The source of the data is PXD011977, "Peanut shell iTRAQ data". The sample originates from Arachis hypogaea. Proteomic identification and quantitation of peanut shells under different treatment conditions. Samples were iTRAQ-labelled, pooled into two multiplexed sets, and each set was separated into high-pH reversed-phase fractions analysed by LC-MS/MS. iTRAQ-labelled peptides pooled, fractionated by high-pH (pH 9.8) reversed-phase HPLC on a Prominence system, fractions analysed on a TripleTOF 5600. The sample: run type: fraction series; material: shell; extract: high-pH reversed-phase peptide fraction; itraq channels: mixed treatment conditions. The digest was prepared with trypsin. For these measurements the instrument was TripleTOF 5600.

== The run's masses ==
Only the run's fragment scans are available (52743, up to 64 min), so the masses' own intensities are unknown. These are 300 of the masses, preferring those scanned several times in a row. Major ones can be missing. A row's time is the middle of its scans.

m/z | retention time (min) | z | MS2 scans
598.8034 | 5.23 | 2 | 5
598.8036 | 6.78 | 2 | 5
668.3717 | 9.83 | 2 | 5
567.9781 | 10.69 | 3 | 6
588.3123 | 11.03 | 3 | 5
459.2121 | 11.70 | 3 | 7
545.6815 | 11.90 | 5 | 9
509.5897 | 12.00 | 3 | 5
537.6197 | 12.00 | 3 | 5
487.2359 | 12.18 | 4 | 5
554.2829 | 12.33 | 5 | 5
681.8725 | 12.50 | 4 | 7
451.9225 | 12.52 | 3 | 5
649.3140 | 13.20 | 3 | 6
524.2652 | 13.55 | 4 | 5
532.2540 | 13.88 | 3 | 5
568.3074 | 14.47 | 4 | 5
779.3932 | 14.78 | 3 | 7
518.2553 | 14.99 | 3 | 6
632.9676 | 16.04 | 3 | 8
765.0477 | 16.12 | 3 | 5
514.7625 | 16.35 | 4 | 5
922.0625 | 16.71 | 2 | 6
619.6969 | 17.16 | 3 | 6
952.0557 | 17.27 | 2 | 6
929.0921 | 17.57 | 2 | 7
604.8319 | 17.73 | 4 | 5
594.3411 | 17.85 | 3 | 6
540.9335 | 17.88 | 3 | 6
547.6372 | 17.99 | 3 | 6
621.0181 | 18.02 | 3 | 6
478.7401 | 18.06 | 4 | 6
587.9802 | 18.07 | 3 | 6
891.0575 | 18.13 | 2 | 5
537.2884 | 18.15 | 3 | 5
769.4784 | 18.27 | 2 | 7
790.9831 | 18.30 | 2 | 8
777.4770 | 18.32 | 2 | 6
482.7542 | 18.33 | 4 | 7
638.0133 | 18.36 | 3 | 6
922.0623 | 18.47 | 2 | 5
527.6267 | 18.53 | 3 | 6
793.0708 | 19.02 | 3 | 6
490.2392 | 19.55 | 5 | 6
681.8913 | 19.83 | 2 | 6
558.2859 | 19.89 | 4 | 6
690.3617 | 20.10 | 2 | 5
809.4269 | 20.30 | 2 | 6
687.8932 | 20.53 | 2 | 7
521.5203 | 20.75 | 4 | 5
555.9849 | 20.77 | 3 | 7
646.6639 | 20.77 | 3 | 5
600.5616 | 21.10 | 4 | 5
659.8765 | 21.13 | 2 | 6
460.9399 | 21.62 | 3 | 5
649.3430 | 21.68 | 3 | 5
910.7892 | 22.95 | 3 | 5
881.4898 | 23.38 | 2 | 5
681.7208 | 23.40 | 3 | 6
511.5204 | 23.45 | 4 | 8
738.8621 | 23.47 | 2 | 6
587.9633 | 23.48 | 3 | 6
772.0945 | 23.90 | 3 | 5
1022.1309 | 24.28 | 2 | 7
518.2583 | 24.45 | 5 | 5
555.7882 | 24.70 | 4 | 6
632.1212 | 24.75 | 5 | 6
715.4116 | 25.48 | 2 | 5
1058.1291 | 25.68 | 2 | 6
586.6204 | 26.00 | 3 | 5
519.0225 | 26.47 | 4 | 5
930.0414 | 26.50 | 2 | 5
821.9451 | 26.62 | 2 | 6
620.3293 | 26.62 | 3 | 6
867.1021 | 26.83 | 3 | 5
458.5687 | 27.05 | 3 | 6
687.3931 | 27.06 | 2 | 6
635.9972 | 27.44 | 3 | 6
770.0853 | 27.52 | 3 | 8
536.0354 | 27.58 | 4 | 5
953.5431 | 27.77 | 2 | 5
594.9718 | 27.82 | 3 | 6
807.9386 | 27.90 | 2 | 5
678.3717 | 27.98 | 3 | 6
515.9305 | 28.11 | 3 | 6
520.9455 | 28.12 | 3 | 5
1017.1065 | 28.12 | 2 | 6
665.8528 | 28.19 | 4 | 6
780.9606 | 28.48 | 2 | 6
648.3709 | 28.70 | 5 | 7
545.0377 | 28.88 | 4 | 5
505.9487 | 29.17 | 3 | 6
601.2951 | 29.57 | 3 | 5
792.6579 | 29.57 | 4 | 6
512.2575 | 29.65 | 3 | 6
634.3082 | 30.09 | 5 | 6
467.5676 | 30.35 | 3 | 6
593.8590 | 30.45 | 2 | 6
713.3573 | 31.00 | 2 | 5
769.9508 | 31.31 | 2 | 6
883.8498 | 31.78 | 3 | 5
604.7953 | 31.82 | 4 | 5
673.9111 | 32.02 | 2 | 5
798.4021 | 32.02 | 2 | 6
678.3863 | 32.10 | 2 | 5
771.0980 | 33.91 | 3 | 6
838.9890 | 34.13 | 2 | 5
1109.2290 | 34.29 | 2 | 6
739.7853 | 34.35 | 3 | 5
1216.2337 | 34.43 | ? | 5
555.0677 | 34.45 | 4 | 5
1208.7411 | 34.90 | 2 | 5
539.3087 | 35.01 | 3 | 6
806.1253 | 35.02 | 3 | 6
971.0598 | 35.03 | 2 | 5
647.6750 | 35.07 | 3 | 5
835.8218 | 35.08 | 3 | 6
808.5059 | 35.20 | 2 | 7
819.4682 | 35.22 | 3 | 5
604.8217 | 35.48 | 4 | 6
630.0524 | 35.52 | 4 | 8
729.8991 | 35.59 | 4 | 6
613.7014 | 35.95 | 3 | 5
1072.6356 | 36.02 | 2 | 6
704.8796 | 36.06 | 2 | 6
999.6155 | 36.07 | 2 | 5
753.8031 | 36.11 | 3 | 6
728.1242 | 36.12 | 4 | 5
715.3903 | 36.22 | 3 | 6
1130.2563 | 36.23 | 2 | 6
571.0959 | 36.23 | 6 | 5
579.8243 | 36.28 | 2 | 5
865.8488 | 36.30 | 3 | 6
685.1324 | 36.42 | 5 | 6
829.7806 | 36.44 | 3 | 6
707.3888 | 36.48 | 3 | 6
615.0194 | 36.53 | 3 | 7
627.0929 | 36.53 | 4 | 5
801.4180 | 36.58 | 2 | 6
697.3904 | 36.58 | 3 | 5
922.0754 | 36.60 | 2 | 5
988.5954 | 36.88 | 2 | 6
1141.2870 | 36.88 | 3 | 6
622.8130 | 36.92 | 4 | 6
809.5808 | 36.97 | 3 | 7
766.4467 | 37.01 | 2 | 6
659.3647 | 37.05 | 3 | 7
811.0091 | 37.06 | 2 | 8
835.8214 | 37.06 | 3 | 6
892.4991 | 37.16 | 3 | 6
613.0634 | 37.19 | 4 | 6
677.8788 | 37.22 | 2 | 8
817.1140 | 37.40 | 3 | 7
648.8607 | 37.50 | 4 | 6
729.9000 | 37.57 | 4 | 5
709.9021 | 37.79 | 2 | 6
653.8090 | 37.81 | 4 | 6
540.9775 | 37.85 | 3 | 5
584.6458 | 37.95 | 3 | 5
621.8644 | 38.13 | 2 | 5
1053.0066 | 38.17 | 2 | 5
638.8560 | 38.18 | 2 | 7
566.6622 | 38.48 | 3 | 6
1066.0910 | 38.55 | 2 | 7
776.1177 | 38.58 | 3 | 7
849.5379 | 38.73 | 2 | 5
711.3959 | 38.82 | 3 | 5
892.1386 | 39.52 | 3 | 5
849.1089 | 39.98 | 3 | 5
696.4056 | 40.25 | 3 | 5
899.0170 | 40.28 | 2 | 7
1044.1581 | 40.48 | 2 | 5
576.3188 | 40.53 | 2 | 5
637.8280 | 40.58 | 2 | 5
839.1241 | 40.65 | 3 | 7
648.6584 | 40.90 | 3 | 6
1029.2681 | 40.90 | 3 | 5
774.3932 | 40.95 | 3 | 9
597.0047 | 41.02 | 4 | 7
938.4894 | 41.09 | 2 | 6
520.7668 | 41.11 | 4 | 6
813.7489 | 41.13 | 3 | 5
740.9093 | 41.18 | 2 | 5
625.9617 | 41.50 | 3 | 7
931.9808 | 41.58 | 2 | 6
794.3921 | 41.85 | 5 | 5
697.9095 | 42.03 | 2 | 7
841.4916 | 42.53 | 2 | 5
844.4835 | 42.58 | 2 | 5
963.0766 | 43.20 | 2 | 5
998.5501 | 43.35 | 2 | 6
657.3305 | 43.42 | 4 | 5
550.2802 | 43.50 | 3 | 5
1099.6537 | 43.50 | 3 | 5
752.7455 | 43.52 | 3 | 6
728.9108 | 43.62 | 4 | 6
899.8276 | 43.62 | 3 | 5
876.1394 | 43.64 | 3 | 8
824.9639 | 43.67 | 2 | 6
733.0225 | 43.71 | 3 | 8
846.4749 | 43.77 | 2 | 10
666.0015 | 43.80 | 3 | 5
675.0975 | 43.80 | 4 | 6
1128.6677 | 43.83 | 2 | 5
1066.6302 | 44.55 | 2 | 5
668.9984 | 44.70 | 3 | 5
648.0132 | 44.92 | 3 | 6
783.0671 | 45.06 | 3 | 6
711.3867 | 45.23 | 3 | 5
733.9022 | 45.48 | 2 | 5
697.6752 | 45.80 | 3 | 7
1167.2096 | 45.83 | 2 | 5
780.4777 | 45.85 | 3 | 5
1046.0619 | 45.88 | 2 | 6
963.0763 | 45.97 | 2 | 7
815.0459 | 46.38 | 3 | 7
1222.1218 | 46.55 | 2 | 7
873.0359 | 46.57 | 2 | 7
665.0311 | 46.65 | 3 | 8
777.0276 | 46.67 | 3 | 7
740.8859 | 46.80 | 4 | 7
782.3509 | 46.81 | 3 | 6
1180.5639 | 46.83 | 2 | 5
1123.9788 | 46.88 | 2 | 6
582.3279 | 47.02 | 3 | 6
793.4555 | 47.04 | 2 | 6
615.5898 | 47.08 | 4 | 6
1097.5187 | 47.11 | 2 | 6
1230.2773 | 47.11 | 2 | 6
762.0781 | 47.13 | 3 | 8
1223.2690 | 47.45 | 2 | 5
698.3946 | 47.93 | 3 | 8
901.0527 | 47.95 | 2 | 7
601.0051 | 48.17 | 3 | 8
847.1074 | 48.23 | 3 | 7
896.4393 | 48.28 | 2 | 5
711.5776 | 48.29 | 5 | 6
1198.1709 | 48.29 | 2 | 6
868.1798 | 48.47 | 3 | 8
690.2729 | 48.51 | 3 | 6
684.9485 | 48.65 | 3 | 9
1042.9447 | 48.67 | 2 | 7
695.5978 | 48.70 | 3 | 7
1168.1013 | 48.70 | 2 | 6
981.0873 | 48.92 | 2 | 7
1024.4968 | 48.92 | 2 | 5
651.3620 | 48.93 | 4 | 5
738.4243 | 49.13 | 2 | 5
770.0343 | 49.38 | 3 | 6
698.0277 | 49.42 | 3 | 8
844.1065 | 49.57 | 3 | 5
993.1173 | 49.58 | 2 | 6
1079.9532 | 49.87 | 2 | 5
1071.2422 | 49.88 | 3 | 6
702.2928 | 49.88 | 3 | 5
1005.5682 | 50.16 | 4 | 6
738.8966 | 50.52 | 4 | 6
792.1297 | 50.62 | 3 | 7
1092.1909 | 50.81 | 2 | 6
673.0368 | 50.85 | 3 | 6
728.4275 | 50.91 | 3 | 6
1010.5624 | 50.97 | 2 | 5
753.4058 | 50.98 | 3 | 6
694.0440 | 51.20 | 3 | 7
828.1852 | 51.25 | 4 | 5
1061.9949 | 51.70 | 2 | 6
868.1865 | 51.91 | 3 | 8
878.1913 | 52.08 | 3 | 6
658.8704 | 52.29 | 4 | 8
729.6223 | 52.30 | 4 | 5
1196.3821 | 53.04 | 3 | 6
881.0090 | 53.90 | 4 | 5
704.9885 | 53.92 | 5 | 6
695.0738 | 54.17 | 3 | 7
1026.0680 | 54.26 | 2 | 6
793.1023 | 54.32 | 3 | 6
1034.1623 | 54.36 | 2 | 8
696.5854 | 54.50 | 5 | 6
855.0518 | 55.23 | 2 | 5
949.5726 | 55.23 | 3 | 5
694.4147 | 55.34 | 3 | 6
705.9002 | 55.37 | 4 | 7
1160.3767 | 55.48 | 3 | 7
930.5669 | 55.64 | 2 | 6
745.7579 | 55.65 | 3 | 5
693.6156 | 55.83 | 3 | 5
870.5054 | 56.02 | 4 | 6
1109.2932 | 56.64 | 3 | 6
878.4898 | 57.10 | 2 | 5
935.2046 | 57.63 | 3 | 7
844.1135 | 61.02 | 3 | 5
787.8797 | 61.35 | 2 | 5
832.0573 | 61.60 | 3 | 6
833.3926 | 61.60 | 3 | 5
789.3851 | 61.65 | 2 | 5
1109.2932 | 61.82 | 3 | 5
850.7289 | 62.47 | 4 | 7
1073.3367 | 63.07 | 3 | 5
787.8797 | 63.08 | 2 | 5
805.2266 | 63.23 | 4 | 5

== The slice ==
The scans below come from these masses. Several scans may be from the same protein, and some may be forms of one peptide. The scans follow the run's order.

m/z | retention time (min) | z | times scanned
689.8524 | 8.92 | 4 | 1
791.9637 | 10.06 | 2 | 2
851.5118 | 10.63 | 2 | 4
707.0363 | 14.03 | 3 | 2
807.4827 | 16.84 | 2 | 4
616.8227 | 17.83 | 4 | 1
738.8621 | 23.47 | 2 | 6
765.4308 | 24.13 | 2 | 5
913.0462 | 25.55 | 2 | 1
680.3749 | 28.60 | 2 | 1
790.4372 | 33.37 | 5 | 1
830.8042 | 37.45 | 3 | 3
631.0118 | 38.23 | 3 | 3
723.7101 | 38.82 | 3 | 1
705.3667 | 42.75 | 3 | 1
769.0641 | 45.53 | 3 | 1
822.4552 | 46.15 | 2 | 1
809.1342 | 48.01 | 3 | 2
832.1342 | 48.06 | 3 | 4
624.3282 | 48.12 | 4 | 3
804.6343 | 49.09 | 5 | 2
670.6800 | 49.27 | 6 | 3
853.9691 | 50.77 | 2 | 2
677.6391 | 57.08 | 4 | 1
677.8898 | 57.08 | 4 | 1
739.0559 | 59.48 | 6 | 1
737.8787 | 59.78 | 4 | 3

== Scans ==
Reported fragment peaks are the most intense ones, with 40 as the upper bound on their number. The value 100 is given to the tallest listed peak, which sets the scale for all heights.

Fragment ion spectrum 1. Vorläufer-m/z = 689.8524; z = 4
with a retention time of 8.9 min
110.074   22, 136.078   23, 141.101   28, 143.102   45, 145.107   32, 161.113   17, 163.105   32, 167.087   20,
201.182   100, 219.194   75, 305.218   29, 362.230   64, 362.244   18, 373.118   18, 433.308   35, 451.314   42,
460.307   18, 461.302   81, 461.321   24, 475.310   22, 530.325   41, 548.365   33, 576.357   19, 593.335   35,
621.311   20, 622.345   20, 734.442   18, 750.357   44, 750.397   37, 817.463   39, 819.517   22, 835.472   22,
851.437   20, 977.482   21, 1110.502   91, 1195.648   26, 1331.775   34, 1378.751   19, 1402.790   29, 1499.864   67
Peaks accounted for:
| m/z | ion |
|---|---|
| 451.314 | y1 |
| 1331.775 | y6 |
| 1402.790 | y7 |
| 1499.864 | y8 |
| 362.230 | b1 |
| 461.302 | b2 |
| 851.437 | b5 |
| 1110.502 | b8 |
| 977.482 | b7-H2O |
| 433.308 | a2 |
| 593.335 | a3 |
Suggested sequence: (+304.21)-GVC(+57.02)ETGSDFPASSC(+57.02)NK(+304.21)K(+304.21)
Chance of being right: 0.99

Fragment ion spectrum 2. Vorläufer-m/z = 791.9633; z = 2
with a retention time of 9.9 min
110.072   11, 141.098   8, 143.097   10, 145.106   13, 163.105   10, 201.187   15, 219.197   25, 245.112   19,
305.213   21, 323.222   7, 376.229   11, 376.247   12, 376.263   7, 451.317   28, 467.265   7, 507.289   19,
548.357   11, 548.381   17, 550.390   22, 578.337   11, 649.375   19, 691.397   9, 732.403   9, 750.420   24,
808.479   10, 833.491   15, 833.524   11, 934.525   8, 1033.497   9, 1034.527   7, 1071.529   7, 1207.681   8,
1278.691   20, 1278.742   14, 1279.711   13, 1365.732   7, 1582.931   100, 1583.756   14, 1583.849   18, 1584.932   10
Peaks accounted for:
| m/z | ion |
|---|---|
| 451.317 | y1 |
| 550.390 | y2 |
| 833.491 | y5 |
| 1207.681 | y9 |
| 376.247 | b1 |
| 507.289 | b2 |
| 578.337 | b3 |
| 649.375 | b4 |
| 750.420 | b5 |
| 732.403 | b5-H2O |
| 305.213 | intact tag |
Suggested sequence: (+304.21)-AMAATPADVK(+304.21)
Chance of being right: 0.99

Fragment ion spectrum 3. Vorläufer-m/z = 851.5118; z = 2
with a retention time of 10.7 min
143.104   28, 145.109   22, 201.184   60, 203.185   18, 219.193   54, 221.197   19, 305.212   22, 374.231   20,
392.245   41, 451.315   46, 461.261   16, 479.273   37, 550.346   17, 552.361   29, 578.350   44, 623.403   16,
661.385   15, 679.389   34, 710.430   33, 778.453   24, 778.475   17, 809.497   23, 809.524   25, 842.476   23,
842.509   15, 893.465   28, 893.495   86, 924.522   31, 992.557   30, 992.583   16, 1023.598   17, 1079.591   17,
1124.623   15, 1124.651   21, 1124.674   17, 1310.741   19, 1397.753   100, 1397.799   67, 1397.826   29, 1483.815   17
Peaks accounted for:
| m/z | ion |
|---|---|
| 451.315 | y1 |
| 552.361 | y2 |
| 623.403 | y3 |
| 710.430 | y4 |
| 809.497 | y5 |
| 924.522 | y6 |
| 1023.598 | y7 |
| 1124.651 | y8 |
| 1310.741 | y10 |
| 392.245 | b1 |
| 479.273 | b2 |
| 578.350 | b3 |
| 679.389 | b4 |
| 778.453 | b5 |
| 893.495 | b6 |
| 992.557 | b7 |
| 1079.591 | b8 |
| 461.261 | b2-H2O |
| 661.385 | b4-H2O |
| 550.346 | a3 |
| 842.476 | precursor-H2O(2+) |
| 305.212 | intact tag |
Suggested sequence: (+304.21)-SSVTVDVSATK(+304.21)
Chance of being right: 0.99

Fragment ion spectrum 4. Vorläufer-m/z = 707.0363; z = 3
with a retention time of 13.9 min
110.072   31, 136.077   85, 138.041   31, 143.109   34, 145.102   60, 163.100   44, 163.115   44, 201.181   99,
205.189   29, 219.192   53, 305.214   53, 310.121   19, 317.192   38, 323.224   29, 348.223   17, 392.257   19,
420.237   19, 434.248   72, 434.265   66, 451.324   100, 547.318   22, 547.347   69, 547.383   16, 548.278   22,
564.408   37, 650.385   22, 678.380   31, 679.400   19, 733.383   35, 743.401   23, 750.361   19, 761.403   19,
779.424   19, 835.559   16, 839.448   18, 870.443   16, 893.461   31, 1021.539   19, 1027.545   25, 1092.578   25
Peaks accounted for:
| m/z | ion |
|---|---|
| 451.324 | y1 |
| 564.408 | y2 |
| 839.448 | y4 |
| 420.237 | y4(2+) |
| 1027.545 | y6 |
| 434.248 | b1 |
| 547.347 | b2 |
| 678.380 | b3 |
| 779.424 | b4 |
| 893.461 | b5 |
| 1021.539 | b6 |
| 1092.578 | b7 |
| 547.383 | y2-NH3 |
| 761.403 | b4-H2O |
| 650.385 | a3 |
| 305.214 | intact tag |
Suggested sequence: (+304.21)-EIMTNQATSC(+57.02)DLK(+304.21)
Chance of being right: 0.99

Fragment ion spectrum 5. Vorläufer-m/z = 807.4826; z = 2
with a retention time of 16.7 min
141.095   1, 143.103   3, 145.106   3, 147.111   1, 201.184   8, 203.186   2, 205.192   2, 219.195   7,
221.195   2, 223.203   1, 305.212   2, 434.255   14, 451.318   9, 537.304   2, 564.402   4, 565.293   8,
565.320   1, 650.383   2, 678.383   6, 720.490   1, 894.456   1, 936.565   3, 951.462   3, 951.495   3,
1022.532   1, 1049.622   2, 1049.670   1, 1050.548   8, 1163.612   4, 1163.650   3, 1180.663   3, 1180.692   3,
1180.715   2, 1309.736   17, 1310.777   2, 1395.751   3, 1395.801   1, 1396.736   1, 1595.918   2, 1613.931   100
Peaks accounted for:
| m/z | ion |
|---|---|
| 451.318 | y1 |
| 564.402 | y2 |
| 720.490 | y4 |
| 936.565 | y6 |
| 1049.670 | y7 |
| 1180.692 | y8 |
| 434.255 | b1 |
| 565.293 | b2 |
| 678.383 | b3 |
| 894.456 | b5 |
| 951.462 | b6 |
| 1050.548 | b7 |
| 1163.612 | b8 |
| 1163.650 | y8-NH3 |
| 537.304 | a2 |
| 650.383 | a3 |
| 1613.931 | precursor |
| 305.212 | intact tag |
Suggested sequence: (+304.21)-EMIESGVIK(+304.21)
Chance of being right: 0.99

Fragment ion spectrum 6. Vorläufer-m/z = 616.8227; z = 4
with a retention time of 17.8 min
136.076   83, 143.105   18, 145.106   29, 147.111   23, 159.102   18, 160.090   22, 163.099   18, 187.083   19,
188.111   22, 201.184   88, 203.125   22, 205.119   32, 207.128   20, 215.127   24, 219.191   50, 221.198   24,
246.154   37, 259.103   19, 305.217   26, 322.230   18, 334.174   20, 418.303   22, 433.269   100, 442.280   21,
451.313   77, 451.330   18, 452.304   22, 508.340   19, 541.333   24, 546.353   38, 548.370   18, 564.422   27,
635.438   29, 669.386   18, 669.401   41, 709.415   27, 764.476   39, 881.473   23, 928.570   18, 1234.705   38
Peaks accounted for:
| m/z | ion |
|---|---|
| 451.313 | y1 |
| 635.438 | y3 |
| 764.476 | y4 |
| 442.280 | b1 |
| 541.333 | b2 |
| 669.401 | b3 |
| 136.076 | immonium Y |
Suggested sequence: (+304.21)-HVQPEVNVDQSYEALK(+304.21)
Chance of being right: 0.90

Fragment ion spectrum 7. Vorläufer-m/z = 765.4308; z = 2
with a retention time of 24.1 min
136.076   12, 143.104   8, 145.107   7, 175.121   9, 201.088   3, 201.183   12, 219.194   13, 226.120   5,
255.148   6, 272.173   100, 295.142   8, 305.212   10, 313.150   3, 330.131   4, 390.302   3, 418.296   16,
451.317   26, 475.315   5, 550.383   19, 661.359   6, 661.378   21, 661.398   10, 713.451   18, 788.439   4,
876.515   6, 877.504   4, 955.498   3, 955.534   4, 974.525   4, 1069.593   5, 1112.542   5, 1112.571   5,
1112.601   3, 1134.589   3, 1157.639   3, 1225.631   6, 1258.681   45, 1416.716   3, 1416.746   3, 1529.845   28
Peaks accounted for:
| m/z | ion |
|---|---|
| 175.121 | y1 |
| 272.173 | y2 |
| 1112.571 | y10 |
| 418.296 | b1 |
| 475.315 | b2 |
| 788.439 | b5 |
| 1258.681 | b9 |
| 255.148 | y2-NH3 |
| 390.302 | a1 |
| 1529.845 | precursor |
| 305.212 | intact tag |
Suggested sequence: (+304.21)-IGPTDLEIDPR
Chance of being right: 0.99

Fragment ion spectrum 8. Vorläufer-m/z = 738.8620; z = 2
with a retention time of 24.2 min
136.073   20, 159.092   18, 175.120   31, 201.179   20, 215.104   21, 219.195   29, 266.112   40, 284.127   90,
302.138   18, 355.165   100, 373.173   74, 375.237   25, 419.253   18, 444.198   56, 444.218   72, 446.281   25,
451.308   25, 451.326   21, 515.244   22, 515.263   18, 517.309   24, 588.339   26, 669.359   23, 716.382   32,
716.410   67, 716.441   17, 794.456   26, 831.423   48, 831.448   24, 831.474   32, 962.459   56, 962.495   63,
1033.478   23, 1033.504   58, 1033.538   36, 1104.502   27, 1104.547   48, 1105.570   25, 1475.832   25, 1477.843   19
Peaks accounted for:
| m/z | ion |
|---|---|
| 175.120 | y1 |
| 375.237 | y3 |
| 446.281 | y4 |
| 517.309 | y5 |
| 588.339 | y6 |
| 716.410 | y8 |
| 831.423 | y9 |
| 962.459 | y10 |
| 1033.504 | y11 |
| 1104.547 | y12 |
| 215.104 | b2 |
| 302.138 | b3 |
| 373.173 | b4 |
| 515.244 | b6 |
| 284.127 | b3-H2O |
| 355.165 | b4-H2O |
Suggested sequence: (+42.01)-ATSAAAMDGAAAASLR
Chance of being right: 0.99

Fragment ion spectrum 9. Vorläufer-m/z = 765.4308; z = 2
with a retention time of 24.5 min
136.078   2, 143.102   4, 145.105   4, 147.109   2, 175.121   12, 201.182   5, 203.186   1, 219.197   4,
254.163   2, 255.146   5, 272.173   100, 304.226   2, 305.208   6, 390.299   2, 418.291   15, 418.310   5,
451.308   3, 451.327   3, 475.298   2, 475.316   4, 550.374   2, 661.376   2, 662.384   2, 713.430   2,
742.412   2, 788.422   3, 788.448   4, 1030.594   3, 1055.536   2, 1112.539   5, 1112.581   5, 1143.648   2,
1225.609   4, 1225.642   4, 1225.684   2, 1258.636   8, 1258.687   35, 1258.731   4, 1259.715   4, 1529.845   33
The same precursor as scan 7 and at about the same time. Recurring here: that scan's b1, b2, b5, b9, y1 and y2.
Peaks accounted for:
| m/z | ion |
|---|---|
| 175.121 | y1 |
| 272.173 | y2 |
| 742.412 | y6 |
| 1055.536 | y9 |
| 1112.539 | y10 |
| 418.291 | b1 |
| 475.316 | b2 |
| 788.448 | b5 |
| 1143.648 | b8 |
| 1258.687 | b9 |
| 254.163 | y2-H2O |
| 255.146 | y2-NH3 |
| 390.299 | a1 |
| 1529.845 | precursor |
Suggested sequence: (+304.21)-IGPTDLEIDPR
Chance of being right: 0.99

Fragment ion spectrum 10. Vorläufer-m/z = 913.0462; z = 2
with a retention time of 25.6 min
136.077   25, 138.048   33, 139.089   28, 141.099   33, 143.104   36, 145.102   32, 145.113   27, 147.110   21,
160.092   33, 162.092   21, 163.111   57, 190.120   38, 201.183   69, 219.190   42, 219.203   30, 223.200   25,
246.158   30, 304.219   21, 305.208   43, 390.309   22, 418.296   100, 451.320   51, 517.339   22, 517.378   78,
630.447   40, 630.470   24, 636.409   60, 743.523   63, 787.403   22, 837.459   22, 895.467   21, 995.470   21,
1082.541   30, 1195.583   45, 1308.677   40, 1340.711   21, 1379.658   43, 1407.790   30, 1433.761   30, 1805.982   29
Peaks accounted for:
| m/z | ion |
|---|---|
| 451.320 | y1 |
| 636.409 | y3 |
| 1082.541 | y7 |
| 1308.677 | y9 |
| 1407.790 | y10 |
| 418.296 | b1 |
| 630.447 | b3 |
| 743.523 | b4 |
| 390.309 | a1 |
Suggested sequence: (+304.21)-IVLLSEDDGQK(+304.21)
Chance of being right: 0.75
Lower-ranked matches: another sequence or form (0.25)

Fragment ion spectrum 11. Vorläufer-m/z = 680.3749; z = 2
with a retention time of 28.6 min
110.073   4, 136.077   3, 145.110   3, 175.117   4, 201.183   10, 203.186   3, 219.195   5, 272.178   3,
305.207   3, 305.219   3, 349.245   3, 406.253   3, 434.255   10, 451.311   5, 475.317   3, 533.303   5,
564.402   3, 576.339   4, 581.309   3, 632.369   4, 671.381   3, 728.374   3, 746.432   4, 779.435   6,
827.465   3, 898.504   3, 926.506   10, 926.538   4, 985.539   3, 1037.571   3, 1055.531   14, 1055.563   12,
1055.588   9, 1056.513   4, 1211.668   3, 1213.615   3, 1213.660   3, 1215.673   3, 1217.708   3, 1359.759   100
Peaks accounted for:
| m/z | ion |
|---|---|
| 175.117 | y1 |
| 533.303 | y5 |
| 632.369 | y6 |
| 779.435 | y7 |
| 926.506 | y8 |
| 434.255 | b1 |
| 827.465 | b4 |
| 898.504 | b5 |
| 985.539 | b6 |
| 406.253 | a1 |
| 671.381 | precursor-H2O(2+) |
| 1359.759 | precursor |
Suggested sequence: (+304.21)-EFFVASISR
Chance of being right: 0.99

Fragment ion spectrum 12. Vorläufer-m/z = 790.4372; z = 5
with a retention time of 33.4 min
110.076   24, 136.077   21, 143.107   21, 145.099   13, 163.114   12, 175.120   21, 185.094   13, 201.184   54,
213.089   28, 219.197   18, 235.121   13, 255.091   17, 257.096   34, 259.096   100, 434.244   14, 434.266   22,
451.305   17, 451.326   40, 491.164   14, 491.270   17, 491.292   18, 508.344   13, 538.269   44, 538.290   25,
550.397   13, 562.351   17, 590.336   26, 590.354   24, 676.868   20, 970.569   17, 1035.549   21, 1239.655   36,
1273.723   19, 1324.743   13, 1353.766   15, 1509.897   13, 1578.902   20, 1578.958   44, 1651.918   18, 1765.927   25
Peaks accounted for:
| m/z | ion |
|---|---|
| 175.120 | y1 |
| 538.269 | y4 |
| 970.569 | y5 |
| 1035.549 | y15(2+) |
| 434.244 | b1 |
| 491.270 | b2 |
| 590.354 | b3 |
| 1239.655 | b10 |
| 676.868 | b11(2+) |
| 1651.918 | b13 |
| 1765.927 | b14 |
| 562.351 | a3 |
| 136.077 | immonium Y |
Suggested sequence: (+304.21)-EGVPTAVSHGLWLNIPDYDAPTQLVK(+304.21)PHER
Chance of being right: 0.90

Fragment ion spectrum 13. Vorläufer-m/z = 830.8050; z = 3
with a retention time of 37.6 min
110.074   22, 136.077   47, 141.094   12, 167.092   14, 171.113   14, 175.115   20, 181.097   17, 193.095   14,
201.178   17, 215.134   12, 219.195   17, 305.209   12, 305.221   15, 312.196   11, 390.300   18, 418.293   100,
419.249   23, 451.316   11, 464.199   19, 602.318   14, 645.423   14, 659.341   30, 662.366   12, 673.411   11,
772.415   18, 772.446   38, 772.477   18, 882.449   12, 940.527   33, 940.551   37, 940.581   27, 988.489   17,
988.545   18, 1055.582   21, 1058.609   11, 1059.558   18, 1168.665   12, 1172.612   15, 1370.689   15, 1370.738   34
Peaks accounted for:
| m/z | ion |
|---|---|
| 175.115 | y1 |
| 602.318 | y5 |
| 659.341 | y6 |
| 772.415 | y7 |
| 988.489 | y9 |
| 1172.612 | y11 |
| 418.293 | b1 |
| 673.411 | b4 |
| 772.477 | b5 |
| 390.300 | a1 |
| 171.113 | int(AV) |
| 136.077 | immonium Y |
| 305.209 | intact tag |
Suggested sequence: (+304.21)-IPSAVGYQPTLATDLGGLQER
Chance of being right: 0.99

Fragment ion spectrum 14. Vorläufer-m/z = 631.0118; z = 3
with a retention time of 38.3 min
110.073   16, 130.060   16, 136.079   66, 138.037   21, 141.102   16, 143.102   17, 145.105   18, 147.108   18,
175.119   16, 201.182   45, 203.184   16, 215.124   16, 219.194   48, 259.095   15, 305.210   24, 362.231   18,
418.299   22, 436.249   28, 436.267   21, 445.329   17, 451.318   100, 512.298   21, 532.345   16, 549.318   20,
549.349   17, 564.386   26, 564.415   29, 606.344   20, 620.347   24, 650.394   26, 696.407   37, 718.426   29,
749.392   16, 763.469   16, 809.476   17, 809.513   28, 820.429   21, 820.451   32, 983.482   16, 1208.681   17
Peaks accounted for:
| m/z | ion |
|---|---|
| 175.119 | y1 |
| 512.298 | y4 |
| 696.407 | y6 |
| 809.513 | y7 |
| 418.299 | b1 |
| 620.347 | b3 |
| 749.392 | b4 |
| 820.429 | b5 |
| 983.482 | b6 |
| 110.073 | immonium H |
| 305.210 | intact tag |
Suggested sequence: (+304.21)-LSDEAYVIALSHIR
Chance of being right: 0.99

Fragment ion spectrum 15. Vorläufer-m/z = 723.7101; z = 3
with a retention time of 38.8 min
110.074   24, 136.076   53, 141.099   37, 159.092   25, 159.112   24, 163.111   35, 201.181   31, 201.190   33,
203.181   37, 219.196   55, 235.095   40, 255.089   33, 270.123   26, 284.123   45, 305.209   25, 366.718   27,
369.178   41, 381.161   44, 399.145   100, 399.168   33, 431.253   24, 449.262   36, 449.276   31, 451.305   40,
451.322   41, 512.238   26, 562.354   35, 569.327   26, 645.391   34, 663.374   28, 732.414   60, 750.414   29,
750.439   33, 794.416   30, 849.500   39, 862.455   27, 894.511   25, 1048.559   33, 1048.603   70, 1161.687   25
Peaks accounted for:
| m/z | ion |
|---|---|
| 235.095 | y2 |
| 449.262 | b2 |
| 562.354 | b3 |
| 750.439 | b5 |
| 849.500 | b6 |
| 1048.603 | b8 |
| 1161.687 | b9 |
| 431.253 | b2-H2O |
| 645.391 | b4-H2O |
| 732.414 | b5-H2O |
| 512.238 | int(PADDL) |
| 136.076 | immonium Y |
Suggested sequence: (+304.21)-GSITSVQAIYVPADDLTD
Chance of being right: 0.90

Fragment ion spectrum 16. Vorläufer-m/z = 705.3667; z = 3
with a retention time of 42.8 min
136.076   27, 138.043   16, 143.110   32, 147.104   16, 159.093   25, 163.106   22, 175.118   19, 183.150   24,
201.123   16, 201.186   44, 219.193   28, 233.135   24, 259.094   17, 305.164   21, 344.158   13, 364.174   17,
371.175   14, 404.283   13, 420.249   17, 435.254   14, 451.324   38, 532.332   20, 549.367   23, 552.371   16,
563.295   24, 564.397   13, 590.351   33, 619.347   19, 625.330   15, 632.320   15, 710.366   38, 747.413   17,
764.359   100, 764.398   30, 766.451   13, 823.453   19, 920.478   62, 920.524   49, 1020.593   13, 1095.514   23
Peaks accounted for:
| m/z | ion |
|---|---|
| 175.118 | y1 |
| 710.366 | y6 |
| 823.453 | y7 |
| 563.295 | b2 |
| 764.359 | b4 |
| 1095.514 | b7 |
| 305.164 | y2-NH3 |
| 632.320 | b3-H2O |
| 136.076 | immonium Y |
Suggested sequence: (+304.21)-EESNPYAVPISMGIFR
Chance of being right: 0.90

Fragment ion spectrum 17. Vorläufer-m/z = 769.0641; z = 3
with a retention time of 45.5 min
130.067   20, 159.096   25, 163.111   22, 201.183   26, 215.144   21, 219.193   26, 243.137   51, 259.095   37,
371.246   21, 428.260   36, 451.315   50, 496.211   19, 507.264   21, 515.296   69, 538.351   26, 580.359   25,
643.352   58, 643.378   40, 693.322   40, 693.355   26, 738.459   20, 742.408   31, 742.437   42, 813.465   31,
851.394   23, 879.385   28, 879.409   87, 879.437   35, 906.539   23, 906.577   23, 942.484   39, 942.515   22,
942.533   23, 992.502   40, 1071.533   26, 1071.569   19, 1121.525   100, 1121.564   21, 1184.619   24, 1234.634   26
Peaks accounted for:
| m/z | ion |
|---|---|
| 371.246 | y3 |
| 428.260 | y4 |
| 515.296 | y5 |
| 643.352 | y6 |
| 742.408 | y7 |
| 813.465 | y8 |
| 942.515 | y9 |
| 1071.533 | y10 |
| 1184.619 | y11 |
| 507.264 | b2 |
| 693.322 | b4 |
| 879.409 | b5 |
| 992.502 | b6 |
| 1121.525 | b7 |
| 1234.634 | b8 |
Suggested sequence: (+304.21)-SDEGWLELEEAVQSGPVR
Chance of being right: 0.99

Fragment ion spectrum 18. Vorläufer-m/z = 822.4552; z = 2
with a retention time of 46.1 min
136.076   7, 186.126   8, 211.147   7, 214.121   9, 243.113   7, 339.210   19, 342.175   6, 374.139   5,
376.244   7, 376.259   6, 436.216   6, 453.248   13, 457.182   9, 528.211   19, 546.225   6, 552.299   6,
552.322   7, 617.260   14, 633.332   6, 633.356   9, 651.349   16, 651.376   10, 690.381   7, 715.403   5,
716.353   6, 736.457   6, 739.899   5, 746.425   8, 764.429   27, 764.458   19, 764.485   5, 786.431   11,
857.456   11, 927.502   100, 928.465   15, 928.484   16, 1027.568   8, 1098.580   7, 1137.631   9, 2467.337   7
Peaks accounted for:
| m/z | ion |
|---|---|
| 376.244 | b1 |
| 651.349 | b4 |
| 764.458 | b5 |
| 927.502 | b6 |
| 1137.631 | b8 |
| 633.356 | b4-H2O |
| 746.425 | b5-H2O |
| 342.175 | int(QNV) |
| 136.076 | immonium Y |
Suggested sequence: (+304.21)-ATSSIYPLQNVF
Chance of being right: 0.85
Lower-ranked matches: another sequence or form (0.15)

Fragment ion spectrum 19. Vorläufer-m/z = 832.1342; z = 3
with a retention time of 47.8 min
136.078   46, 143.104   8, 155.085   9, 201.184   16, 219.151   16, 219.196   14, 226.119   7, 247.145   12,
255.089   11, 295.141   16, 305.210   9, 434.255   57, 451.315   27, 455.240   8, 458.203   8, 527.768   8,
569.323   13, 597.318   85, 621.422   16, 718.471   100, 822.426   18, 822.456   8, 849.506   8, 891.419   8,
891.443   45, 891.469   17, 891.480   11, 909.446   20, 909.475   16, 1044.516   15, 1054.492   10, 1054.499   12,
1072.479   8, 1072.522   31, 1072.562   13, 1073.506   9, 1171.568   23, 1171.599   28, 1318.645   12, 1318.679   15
Peaks accounted for:
| m/z | ion |
|---|---|
| 451.315 | y1 |
| 621.422 | y3 |
| 718.471 | y4 |
| 849.506 | y5 |
| 434.255 | b1 |
| 597.318 | b2 |
| 822.426 | b4 |
| 909.475 | b5 |
| 1072.522 | b6 |
| 1171.599 | b7 |
| 1318.679 | b8 |
| 891.443 | b5-H2O |
| 1054.499 | b6-H2O |
| 569.323 | a2 |
| 226.119 | int(PQ) |
| 247.145 | int(VF) |
| 136.078 | immonium Y |
| 305.210 | intact tag |
Suggested sequence: (+304.21)-EYPQSYVFVIDMPGLK(+304.21)
Chance of being right: 0.99

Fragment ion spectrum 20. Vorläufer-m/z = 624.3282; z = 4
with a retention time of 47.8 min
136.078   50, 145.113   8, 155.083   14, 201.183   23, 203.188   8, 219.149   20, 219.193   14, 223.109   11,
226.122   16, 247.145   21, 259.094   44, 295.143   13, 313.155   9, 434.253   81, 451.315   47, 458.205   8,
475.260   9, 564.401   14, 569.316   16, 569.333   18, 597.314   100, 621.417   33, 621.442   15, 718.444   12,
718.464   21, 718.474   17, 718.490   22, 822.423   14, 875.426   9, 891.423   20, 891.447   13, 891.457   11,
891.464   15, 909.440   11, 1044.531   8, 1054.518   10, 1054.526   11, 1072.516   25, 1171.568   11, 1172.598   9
Same neutral mass as scan 19, in a different charge state and at about the same time. Recurring here: that scan's b1, b2, b4, b6, y1, y3 and y4.
Peaks accounted for:
| m/z | ion |
|---|---|
| 451.315 | y1 |
| 564.401 | y2 |
| 621.417 | y3 |
| 718.474 | y4 |
| 475.260 | y14(4+) |
| 434.253 | b1 |
| 597.314 | b2 |
| 822.423 | b4 |
| 1072.516 | b6 |
| 891.447 | b5-H2O |
| 569.316 | a2 |
Suggested sequence: (+304.21)-EYPQSYVFVIDMPGLK(+304.21)
Chance of being right: 0.99

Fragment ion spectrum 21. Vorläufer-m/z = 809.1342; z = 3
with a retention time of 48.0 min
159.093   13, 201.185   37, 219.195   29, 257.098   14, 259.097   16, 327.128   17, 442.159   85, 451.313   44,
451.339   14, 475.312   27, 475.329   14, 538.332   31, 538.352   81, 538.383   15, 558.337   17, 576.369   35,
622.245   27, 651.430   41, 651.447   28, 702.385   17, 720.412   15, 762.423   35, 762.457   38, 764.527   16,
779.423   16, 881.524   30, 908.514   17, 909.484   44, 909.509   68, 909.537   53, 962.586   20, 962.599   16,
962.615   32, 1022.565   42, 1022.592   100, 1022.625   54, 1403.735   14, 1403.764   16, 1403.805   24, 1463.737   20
Peaks accounted for:
| m/z | ion |
|---|---|
| 451.313 | y1 |
| 538.352 | y2 |
| 651.430 | y3 |
| 764.527 | y4 |
| 962.615 | y6 |
| 1403.764 | y10 |
| 702.385 | y10(2+) |
| 475.312 | b2 |
| 576.369 | b3 |
| 909.509 | b5 |
| 1022.592 | b6 |
| 1463.737 | b10 |
| 327.128 | int(PND) |
| 159.093 | immonium W |
Suggested sequence: (+304.21)-GLTWFIPNDDPTLISK(+304.21)
Chance of being right: 0.99

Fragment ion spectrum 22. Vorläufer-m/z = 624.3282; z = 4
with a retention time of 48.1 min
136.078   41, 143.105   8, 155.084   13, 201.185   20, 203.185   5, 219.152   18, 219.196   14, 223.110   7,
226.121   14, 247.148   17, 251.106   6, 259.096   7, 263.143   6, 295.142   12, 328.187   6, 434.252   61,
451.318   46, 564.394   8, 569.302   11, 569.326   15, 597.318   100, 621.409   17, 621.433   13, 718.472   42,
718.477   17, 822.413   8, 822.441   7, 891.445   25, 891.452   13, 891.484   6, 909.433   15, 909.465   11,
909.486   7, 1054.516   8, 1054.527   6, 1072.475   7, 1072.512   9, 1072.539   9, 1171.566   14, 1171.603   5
Same precursor as scan 20 and at about the same time. Shared peaks include that scan's b1, b2, b4, b6, y1, y2 and y4.
Peaks accounted for:
| m/z | ion |
|---|---|
| 451.318 | y1 |
| 564.394 | y2 |
| 621.433 | y3 |
| 718.477 | y4 |
| 434.252 | b1 |
| 597.318 | b2 |
| 822.441 | b4 |
| 909.465 | b5 |
| 1072.512 | b6 |
| 1171.603 | b7 |
| 891.452 | b5-H2O |
| 1054.516 | b6-H2O |
| 569.326 | a2 |
| 226.121 | int(PQ) |
| 328.187 | int(VID) |
| 136.078 | immonium Y |
Suggested sequence: (+304.21)-EYPQSYVFVIDMPGLK(+304.21)
Chance of being right: 0.99

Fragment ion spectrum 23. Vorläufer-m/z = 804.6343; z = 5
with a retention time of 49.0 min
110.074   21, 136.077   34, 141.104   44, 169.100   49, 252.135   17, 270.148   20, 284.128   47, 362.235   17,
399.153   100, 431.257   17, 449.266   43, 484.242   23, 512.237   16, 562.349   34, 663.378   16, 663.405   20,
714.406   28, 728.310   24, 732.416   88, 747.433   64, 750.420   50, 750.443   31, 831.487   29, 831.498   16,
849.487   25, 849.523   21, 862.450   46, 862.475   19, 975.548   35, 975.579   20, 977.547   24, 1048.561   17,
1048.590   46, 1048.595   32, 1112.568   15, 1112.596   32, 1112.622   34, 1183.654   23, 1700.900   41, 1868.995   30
Against scan 15, the neutral mass is about 1850.03 Da heavier. The peaks in common include scan 15's b2, b3, b6 and b8.
Peaks accounted for:
| m/z | ion |
|---|---|
| 747.433 | y7 |
| 862.475 | y8 |
| 975.548 | y9 |
| 1112.596 | y10 |
| 1183.654 | y11 |
| 1700.900 | y16 |
| 1868.995 | y18 |
| 362.235 | b1 |
| 449.266 | b2 |
| 562.349 | b3 |
| 663.405 | b4 |
| 750.420 | b5 |
| 849.487 | b6 |
| 977.547 | b7 |
| 1048.595 | b8 |
| 431.257 | b2-H2O |
| 732.416 | b5-H2O |
| 831.487 | b6-H2O |
| 252.135 | int(PAT-H2O) |
| 270.148 | int(PAT) |
| 399.153 | int(PADD) |
| 512.237 | int(PADDL) |
| 110.074 | immonium H |
| 136.077 | immonium Y |
Suggested sequence: (+304.21)-GSITSVQAIYVPADDLTDPAPATTFAHLDATTVLSR
Chance of being right: 0.90

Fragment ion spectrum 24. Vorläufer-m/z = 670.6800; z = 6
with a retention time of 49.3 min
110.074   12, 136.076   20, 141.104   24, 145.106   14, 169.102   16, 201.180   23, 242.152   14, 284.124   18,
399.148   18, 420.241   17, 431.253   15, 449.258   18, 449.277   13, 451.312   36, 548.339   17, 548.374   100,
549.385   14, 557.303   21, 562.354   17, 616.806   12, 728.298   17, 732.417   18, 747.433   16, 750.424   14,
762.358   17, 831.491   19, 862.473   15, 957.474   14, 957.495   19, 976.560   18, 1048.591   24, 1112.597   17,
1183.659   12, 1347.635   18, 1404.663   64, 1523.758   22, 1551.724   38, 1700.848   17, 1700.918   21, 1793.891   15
The same neutral mass as scan 23, at another charge and at about the same time. Recurring here: that scan's b3, b5, b8, y7, y8, y10, y11 and y16.
Peaks accounted for:
| m/z | ion |
|---|---|
| 747.433 | y7 |
| 862.473 | y8 |
| 1112.597 | y10 |
| 1183.659 | y11 |
| 1700.918 | y16 |
| 449.258 | b2 |
| 562.354 | b3 |
| 750.424 | b5 |
| 1048.591 | b8 |
| 431.253 | b2-H2O |
| 732.417 | b5-H2O |
| 831.491 | b6-H2O |
| 284.124 | int(PAD) |
| 399.148 | int(PADD) |
| 110.074 | immonium H |
| 136.076 | immonium Y |
Suggested sequence: (+304.21)-GSITSVQAIYVPADDLTDPAPATTFAHLDATTVLSR
Chance of being right: 0.90
Probably co-isolated: (+304.21)-DHISAEFQDGFLQIIIPK(+304.21), 4+, precursor 670.62. Ions: b6 957.495, b9 1347.635, b10 1404.663, b11 1551.724

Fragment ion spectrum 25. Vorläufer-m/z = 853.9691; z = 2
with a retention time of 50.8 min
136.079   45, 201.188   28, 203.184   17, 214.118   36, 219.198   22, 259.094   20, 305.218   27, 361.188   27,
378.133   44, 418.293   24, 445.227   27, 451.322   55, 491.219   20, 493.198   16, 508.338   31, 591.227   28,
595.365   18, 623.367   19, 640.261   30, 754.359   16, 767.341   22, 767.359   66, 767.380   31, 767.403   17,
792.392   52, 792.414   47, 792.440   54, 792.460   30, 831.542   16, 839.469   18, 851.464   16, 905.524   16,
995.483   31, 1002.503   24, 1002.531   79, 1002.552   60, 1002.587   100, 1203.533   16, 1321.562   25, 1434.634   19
Peaks accounted for: -
Suggested sequence: none found

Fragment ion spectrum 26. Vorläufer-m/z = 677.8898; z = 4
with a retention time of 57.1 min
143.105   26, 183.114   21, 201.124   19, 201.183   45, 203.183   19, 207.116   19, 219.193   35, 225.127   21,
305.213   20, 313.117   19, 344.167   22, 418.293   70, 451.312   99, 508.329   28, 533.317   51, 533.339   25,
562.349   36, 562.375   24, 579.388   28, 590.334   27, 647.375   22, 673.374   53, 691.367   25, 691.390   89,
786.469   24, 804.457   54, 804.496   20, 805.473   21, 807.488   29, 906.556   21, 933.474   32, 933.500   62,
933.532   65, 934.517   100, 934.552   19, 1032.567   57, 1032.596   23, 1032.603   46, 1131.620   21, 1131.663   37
Peaks accounted for:
| m/z | ion |
|---|---|
| 451.312 | y1 |
| 579.388 | y2 |
| 807.488 | y4 |
| 906.556 | y5 |
| 418.293 | b1 |
| 533.317 | b2 |
| 590.334 | b3 |
| 691.390 | b4 |
| 933.532 | b6 |
| 1032.596 | b7 |
| 1131.663 | b8 |
| 673.374 | b4-H2O |
| 786.469 | b5-H2O |
| 562.349 | a3 |
| 305.213 | intact tag |
Suggested sequence: (+304.21)-LDGTIEVVIAQSTGLVEVQK(+304.21) selected as M+1
Chance of being right: 0.80
Lower-ranked matches: (+304.21)-LDGTIEVVIAQ(+0.98)STGLVEVQK(+304.21) (0.20)
Deamidation and a 13C precursor both add about 1 Da.

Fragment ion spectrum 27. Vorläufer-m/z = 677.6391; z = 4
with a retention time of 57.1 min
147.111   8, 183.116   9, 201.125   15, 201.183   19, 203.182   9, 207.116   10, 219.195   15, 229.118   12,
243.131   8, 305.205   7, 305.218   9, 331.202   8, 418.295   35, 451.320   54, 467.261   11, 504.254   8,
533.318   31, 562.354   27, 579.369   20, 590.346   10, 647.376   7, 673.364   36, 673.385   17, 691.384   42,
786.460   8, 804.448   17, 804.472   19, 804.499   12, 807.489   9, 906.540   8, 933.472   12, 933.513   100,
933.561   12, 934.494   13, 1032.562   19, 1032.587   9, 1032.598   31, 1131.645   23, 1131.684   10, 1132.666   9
Peaks accounted for:
| m/z | ion |
|---|---|
| 451.320 | y1 |
| 579.369 | y2 |
| 807.489 | y4 |
| 906.540 | y5 |
| 418.295 | b1 |
| 533.318 | b2 |
| 590.346 | b3 |
| 691.384 | b4 |
| 804.472 | b5 |
| 933.513 | b6 |
| 1032.587 | b7 |
| 1131.645 | b8 |
| 786.460 | b5-H2O |
| 562.354 | a3 |
| 673.385 | precursor-NH3(4+) |
| 229.118 | int(EV) |
| 243.131 | int(IE) |
Suggested sequence: (+304.21)-LDGTIEVVIAQSTGLVEVQK(+304.21)
Chance of being right: 0.99

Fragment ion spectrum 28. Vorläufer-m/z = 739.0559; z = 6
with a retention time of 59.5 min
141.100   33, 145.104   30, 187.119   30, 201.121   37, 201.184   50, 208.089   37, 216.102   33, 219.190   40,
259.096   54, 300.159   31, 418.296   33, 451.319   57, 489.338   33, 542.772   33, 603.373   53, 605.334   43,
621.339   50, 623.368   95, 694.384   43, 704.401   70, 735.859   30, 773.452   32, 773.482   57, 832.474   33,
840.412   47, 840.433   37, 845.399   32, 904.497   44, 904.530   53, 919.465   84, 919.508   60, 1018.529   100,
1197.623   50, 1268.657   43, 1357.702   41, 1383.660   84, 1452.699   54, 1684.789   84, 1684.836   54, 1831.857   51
Peaks accounted for:
| m/z | ion |
|---|---|
| 451.319 | y1 |
| 623.368 | y3 |
| 418.296 | b1 |
| 489.338 | b2 |
| 603.373 | b4 |
| 773.482 | b6 |
| 904.530 | b7 |
Suggested sequence: (+304.21)-LAGGLGMILANTEENGEELLADAHLLPATMVGQTAGDK(+304.21)
Chance of being right: 0.30
Lower-ranked matches: (+304.21)-LAGGLGMILANTEENGEELLADAHLIPATMVGQTAGDK(+304.21) (0.30); another sequence or form (0.40)
These differ only by I and L, which have the same mass.

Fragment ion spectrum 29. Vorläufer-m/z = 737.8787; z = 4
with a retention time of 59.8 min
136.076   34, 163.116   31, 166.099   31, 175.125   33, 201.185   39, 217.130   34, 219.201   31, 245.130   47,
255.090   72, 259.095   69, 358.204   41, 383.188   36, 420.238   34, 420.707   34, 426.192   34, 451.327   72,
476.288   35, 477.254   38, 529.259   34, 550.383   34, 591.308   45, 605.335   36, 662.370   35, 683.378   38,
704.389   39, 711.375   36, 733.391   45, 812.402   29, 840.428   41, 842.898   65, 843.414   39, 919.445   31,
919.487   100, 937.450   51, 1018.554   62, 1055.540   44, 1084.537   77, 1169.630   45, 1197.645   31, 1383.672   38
Peaks accounted for:
| m/z | ion |
|---|---|
| 476.288 | y4 |
| 605.335 | y5 |
| 704.389 | y6 |
| 919.487 | y8 |
| 1018.554 | y9 |
| 420.238 | b1 |
| 477.254 | b2 |
| 711.375 | b4 |
| 840.428 | b5 |
| 420.707 | b5(2+) |
| 937.450 | b6 |
| 1084.537 | b7 |
| 1383.672 | b10 |
| 842.898 | b13(2+) |
| 358.204 | y3-NH3 |
| 919.445 | b6-H2O |
| 683.378 | a4 |
| 733.391 | precursor-H2O(4+) |
| 245.130 | int(PF) |
Suggested sequence: (+304.21)-DGPHEPFIADSVDFVVSQVETLSR
Chance of being right: 0.99

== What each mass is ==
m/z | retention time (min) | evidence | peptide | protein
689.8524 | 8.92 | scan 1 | (+304.21)-GVC(+57.02)ETGSDFPASSC(+57.02)NK(+304.21)K(+304.21) | Subtilisin-like protease SBT1.4 (A0A444XH30)
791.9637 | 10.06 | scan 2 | (+304.21)-AMAATPADVK(+304.21) | SHSP domain-containing protein (A0A445C8Q9)
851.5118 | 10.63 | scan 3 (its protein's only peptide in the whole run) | (+304.21)-SSVTVDVSATK(+304.21) | Protein TIC 40, chloroplastic (A0A445AM53) (rests on one peptide)
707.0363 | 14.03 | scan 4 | (+304.21)-EIMTNQATSC(+57.02)DLK(+304.21) | Small ribosomal subunit protein eS1 (A0A444Z7M9)
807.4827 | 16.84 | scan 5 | (+304.21)-EMIESGVIK(+304.21) | ATP synthase subunit beta (A0A444XW75)
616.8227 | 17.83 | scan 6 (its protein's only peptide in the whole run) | (+304.21)-HVQPEVNVDQSYEALK(+304.21) | Bromo domain-containing protein (A0A445E3X5) (rests on one peptide)
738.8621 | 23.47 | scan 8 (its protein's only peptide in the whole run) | (+42.01)-ATSAAAMDGAAAASLR | Pyridoxal phosphate homeostasis protein (A0A445DJX5) (rests on one peptide)
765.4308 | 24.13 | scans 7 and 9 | (+304.21)-IGPTDLEIDPR | Subtilisin-like protease SBT1.4 (A0A444XH30)
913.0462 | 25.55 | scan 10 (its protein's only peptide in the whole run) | (+304.21)-IVLLSEDDGQK(+304.21) (uncertain) | Ribosomal RNA-processing protein 43 (A0A445CLN9), if the peptide is right (rests on one peptide)
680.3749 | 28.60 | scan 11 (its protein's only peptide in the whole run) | (+304.21)-EFFVASISR | Importin N-terminal domain-containing protein (A0A445CPG8) (rests on one peptide)
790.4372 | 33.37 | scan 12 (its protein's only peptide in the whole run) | (+304.21)-EGVPTAVSHGLWLNIPDYDAPTQLVK(+304.21)PHER | UDP-arabinopyranose mutase (A0A445D5H5) (rests on one peptide)
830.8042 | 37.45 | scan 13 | (+304.21)-IPSAVGYQPTLATDLGGLQER | ATP synthase subunit beta (A0A444XW75)
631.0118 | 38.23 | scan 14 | (+304.21)-LSDEAYVIALSHIR | AAA+ ATPase domain-containing protein (A0A445DM32)
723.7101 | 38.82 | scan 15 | (+304.21)-GSITSVQAIYVPADDLTD | ATP synthase subunit beta (A0A444XW75)
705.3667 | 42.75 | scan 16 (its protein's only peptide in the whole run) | (+304.21)-EESNPYAVPISMGIFR | PECT (rests on one peptide)
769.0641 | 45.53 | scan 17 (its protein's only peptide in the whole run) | (+304.21)-SDEGWLELEEAVQSGPVR | Protein ROOT HAIR DEFECTIVE 3 homolog (A0A444ZDK8) (rests on one peptide)
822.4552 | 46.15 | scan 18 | (+304.21)-ATSSIYPLQNVF | Small ribosomal subunit protein eS1 (A0A444Z7M9)
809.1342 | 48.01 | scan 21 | (+304.21)-GLTWFIPNDDPTLISK(+304.21) | a variant or close relative of AAA+ ATPase domain-containing protein (A0A445DM32)
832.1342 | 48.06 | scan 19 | (+304.21)-EYPQSYVFVIDMPGLK(+304.21) | SHSP domain-containing protein (A0A445C8Q9)
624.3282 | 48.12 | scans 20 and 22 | (+304.21)-EYPQSYVFVIDMPGLK(+304.21) | SHSP domain-containing protein (A0A445C8Q9)
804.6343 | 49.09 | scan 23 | (+304.21)-GSITSVQAIYVPADDLTDPAPATTFAHLDATTVLSR | ATP synthase subunit beta (A0A444XW75)
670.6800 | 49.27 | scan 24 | (+304.21)-GSITSVQAIYVPADDLTDPAPATTFAHLDATTVLSR | ATP synthase subunit beta (A0A444XW75)
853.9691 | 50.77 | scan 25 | unlabelled | -
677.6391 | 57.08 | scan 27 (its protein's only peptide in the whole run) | (+304.21)-LDGTIEVVIAQSTGLVEVQK(+304.21) | THAP4-like heme-binding domain-containing protein (A0A445CF99) (rests on one peptide)
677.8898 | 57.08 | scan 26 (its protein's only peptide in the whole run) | (+304.21)-LDGTIEVVIAQSTGLVEVQK(+304.21) selected as M+1 (uncertain) | THAP4-like heme-binding domain-containing protein (A0A445CF99) (rests on one peptide)
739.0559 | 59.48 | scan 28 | (+304.21)-LAGGLGMILANTEENGEELLADAHLLPATMVGQTAGDK(+304.21) (only a guess) | Subtilisin-like protease SBT1.4 (A0A444XH30), if the peptide is right
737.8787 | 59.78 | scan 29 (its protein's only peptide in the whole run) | (+304.21)-DGPHEPFIADSVDFVVSQVETLSR | Maspardin (A0A445AT42) (rests on one peptide)

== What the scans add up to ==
- Scans 1, 7 and 9: 2 peptides of Subtilisin-like protease SBT1.4 (Ahy_B09g095895, A0A444XH30). These scans cover residues 173-189 and 531-541 of its 783 residues. Scan 28 may belong here too.
- Scans 2, 19, 20 and 22: 2 peptides of SHSP domain-containing protein (Ahy_A07g033254, A0A445C8Q9). These scans cover residues 45-70 of its 404 residues.
- Scans 4 and 18: 2 peptides of Small ribosomal subunit protein eS1 (Ahy_A05g024953, A0A444Z7M9). These scans cover residues 170-182 and 200-211 of its 261 residues.
- Scans 5, 13, 15, 23 and 24: 4 peptides of ATP synthase subunit beta (Ahy_B09g099922, A0A444XW75). These scans cover residues 288-296, 366-386 and 393-428 of its 570 residues.
- Scans 14 and 21: 2 peptides of AAA+ ATPase domain-containing protein (Ahy_A03g010386, A0A445DM32) or of its close relatives.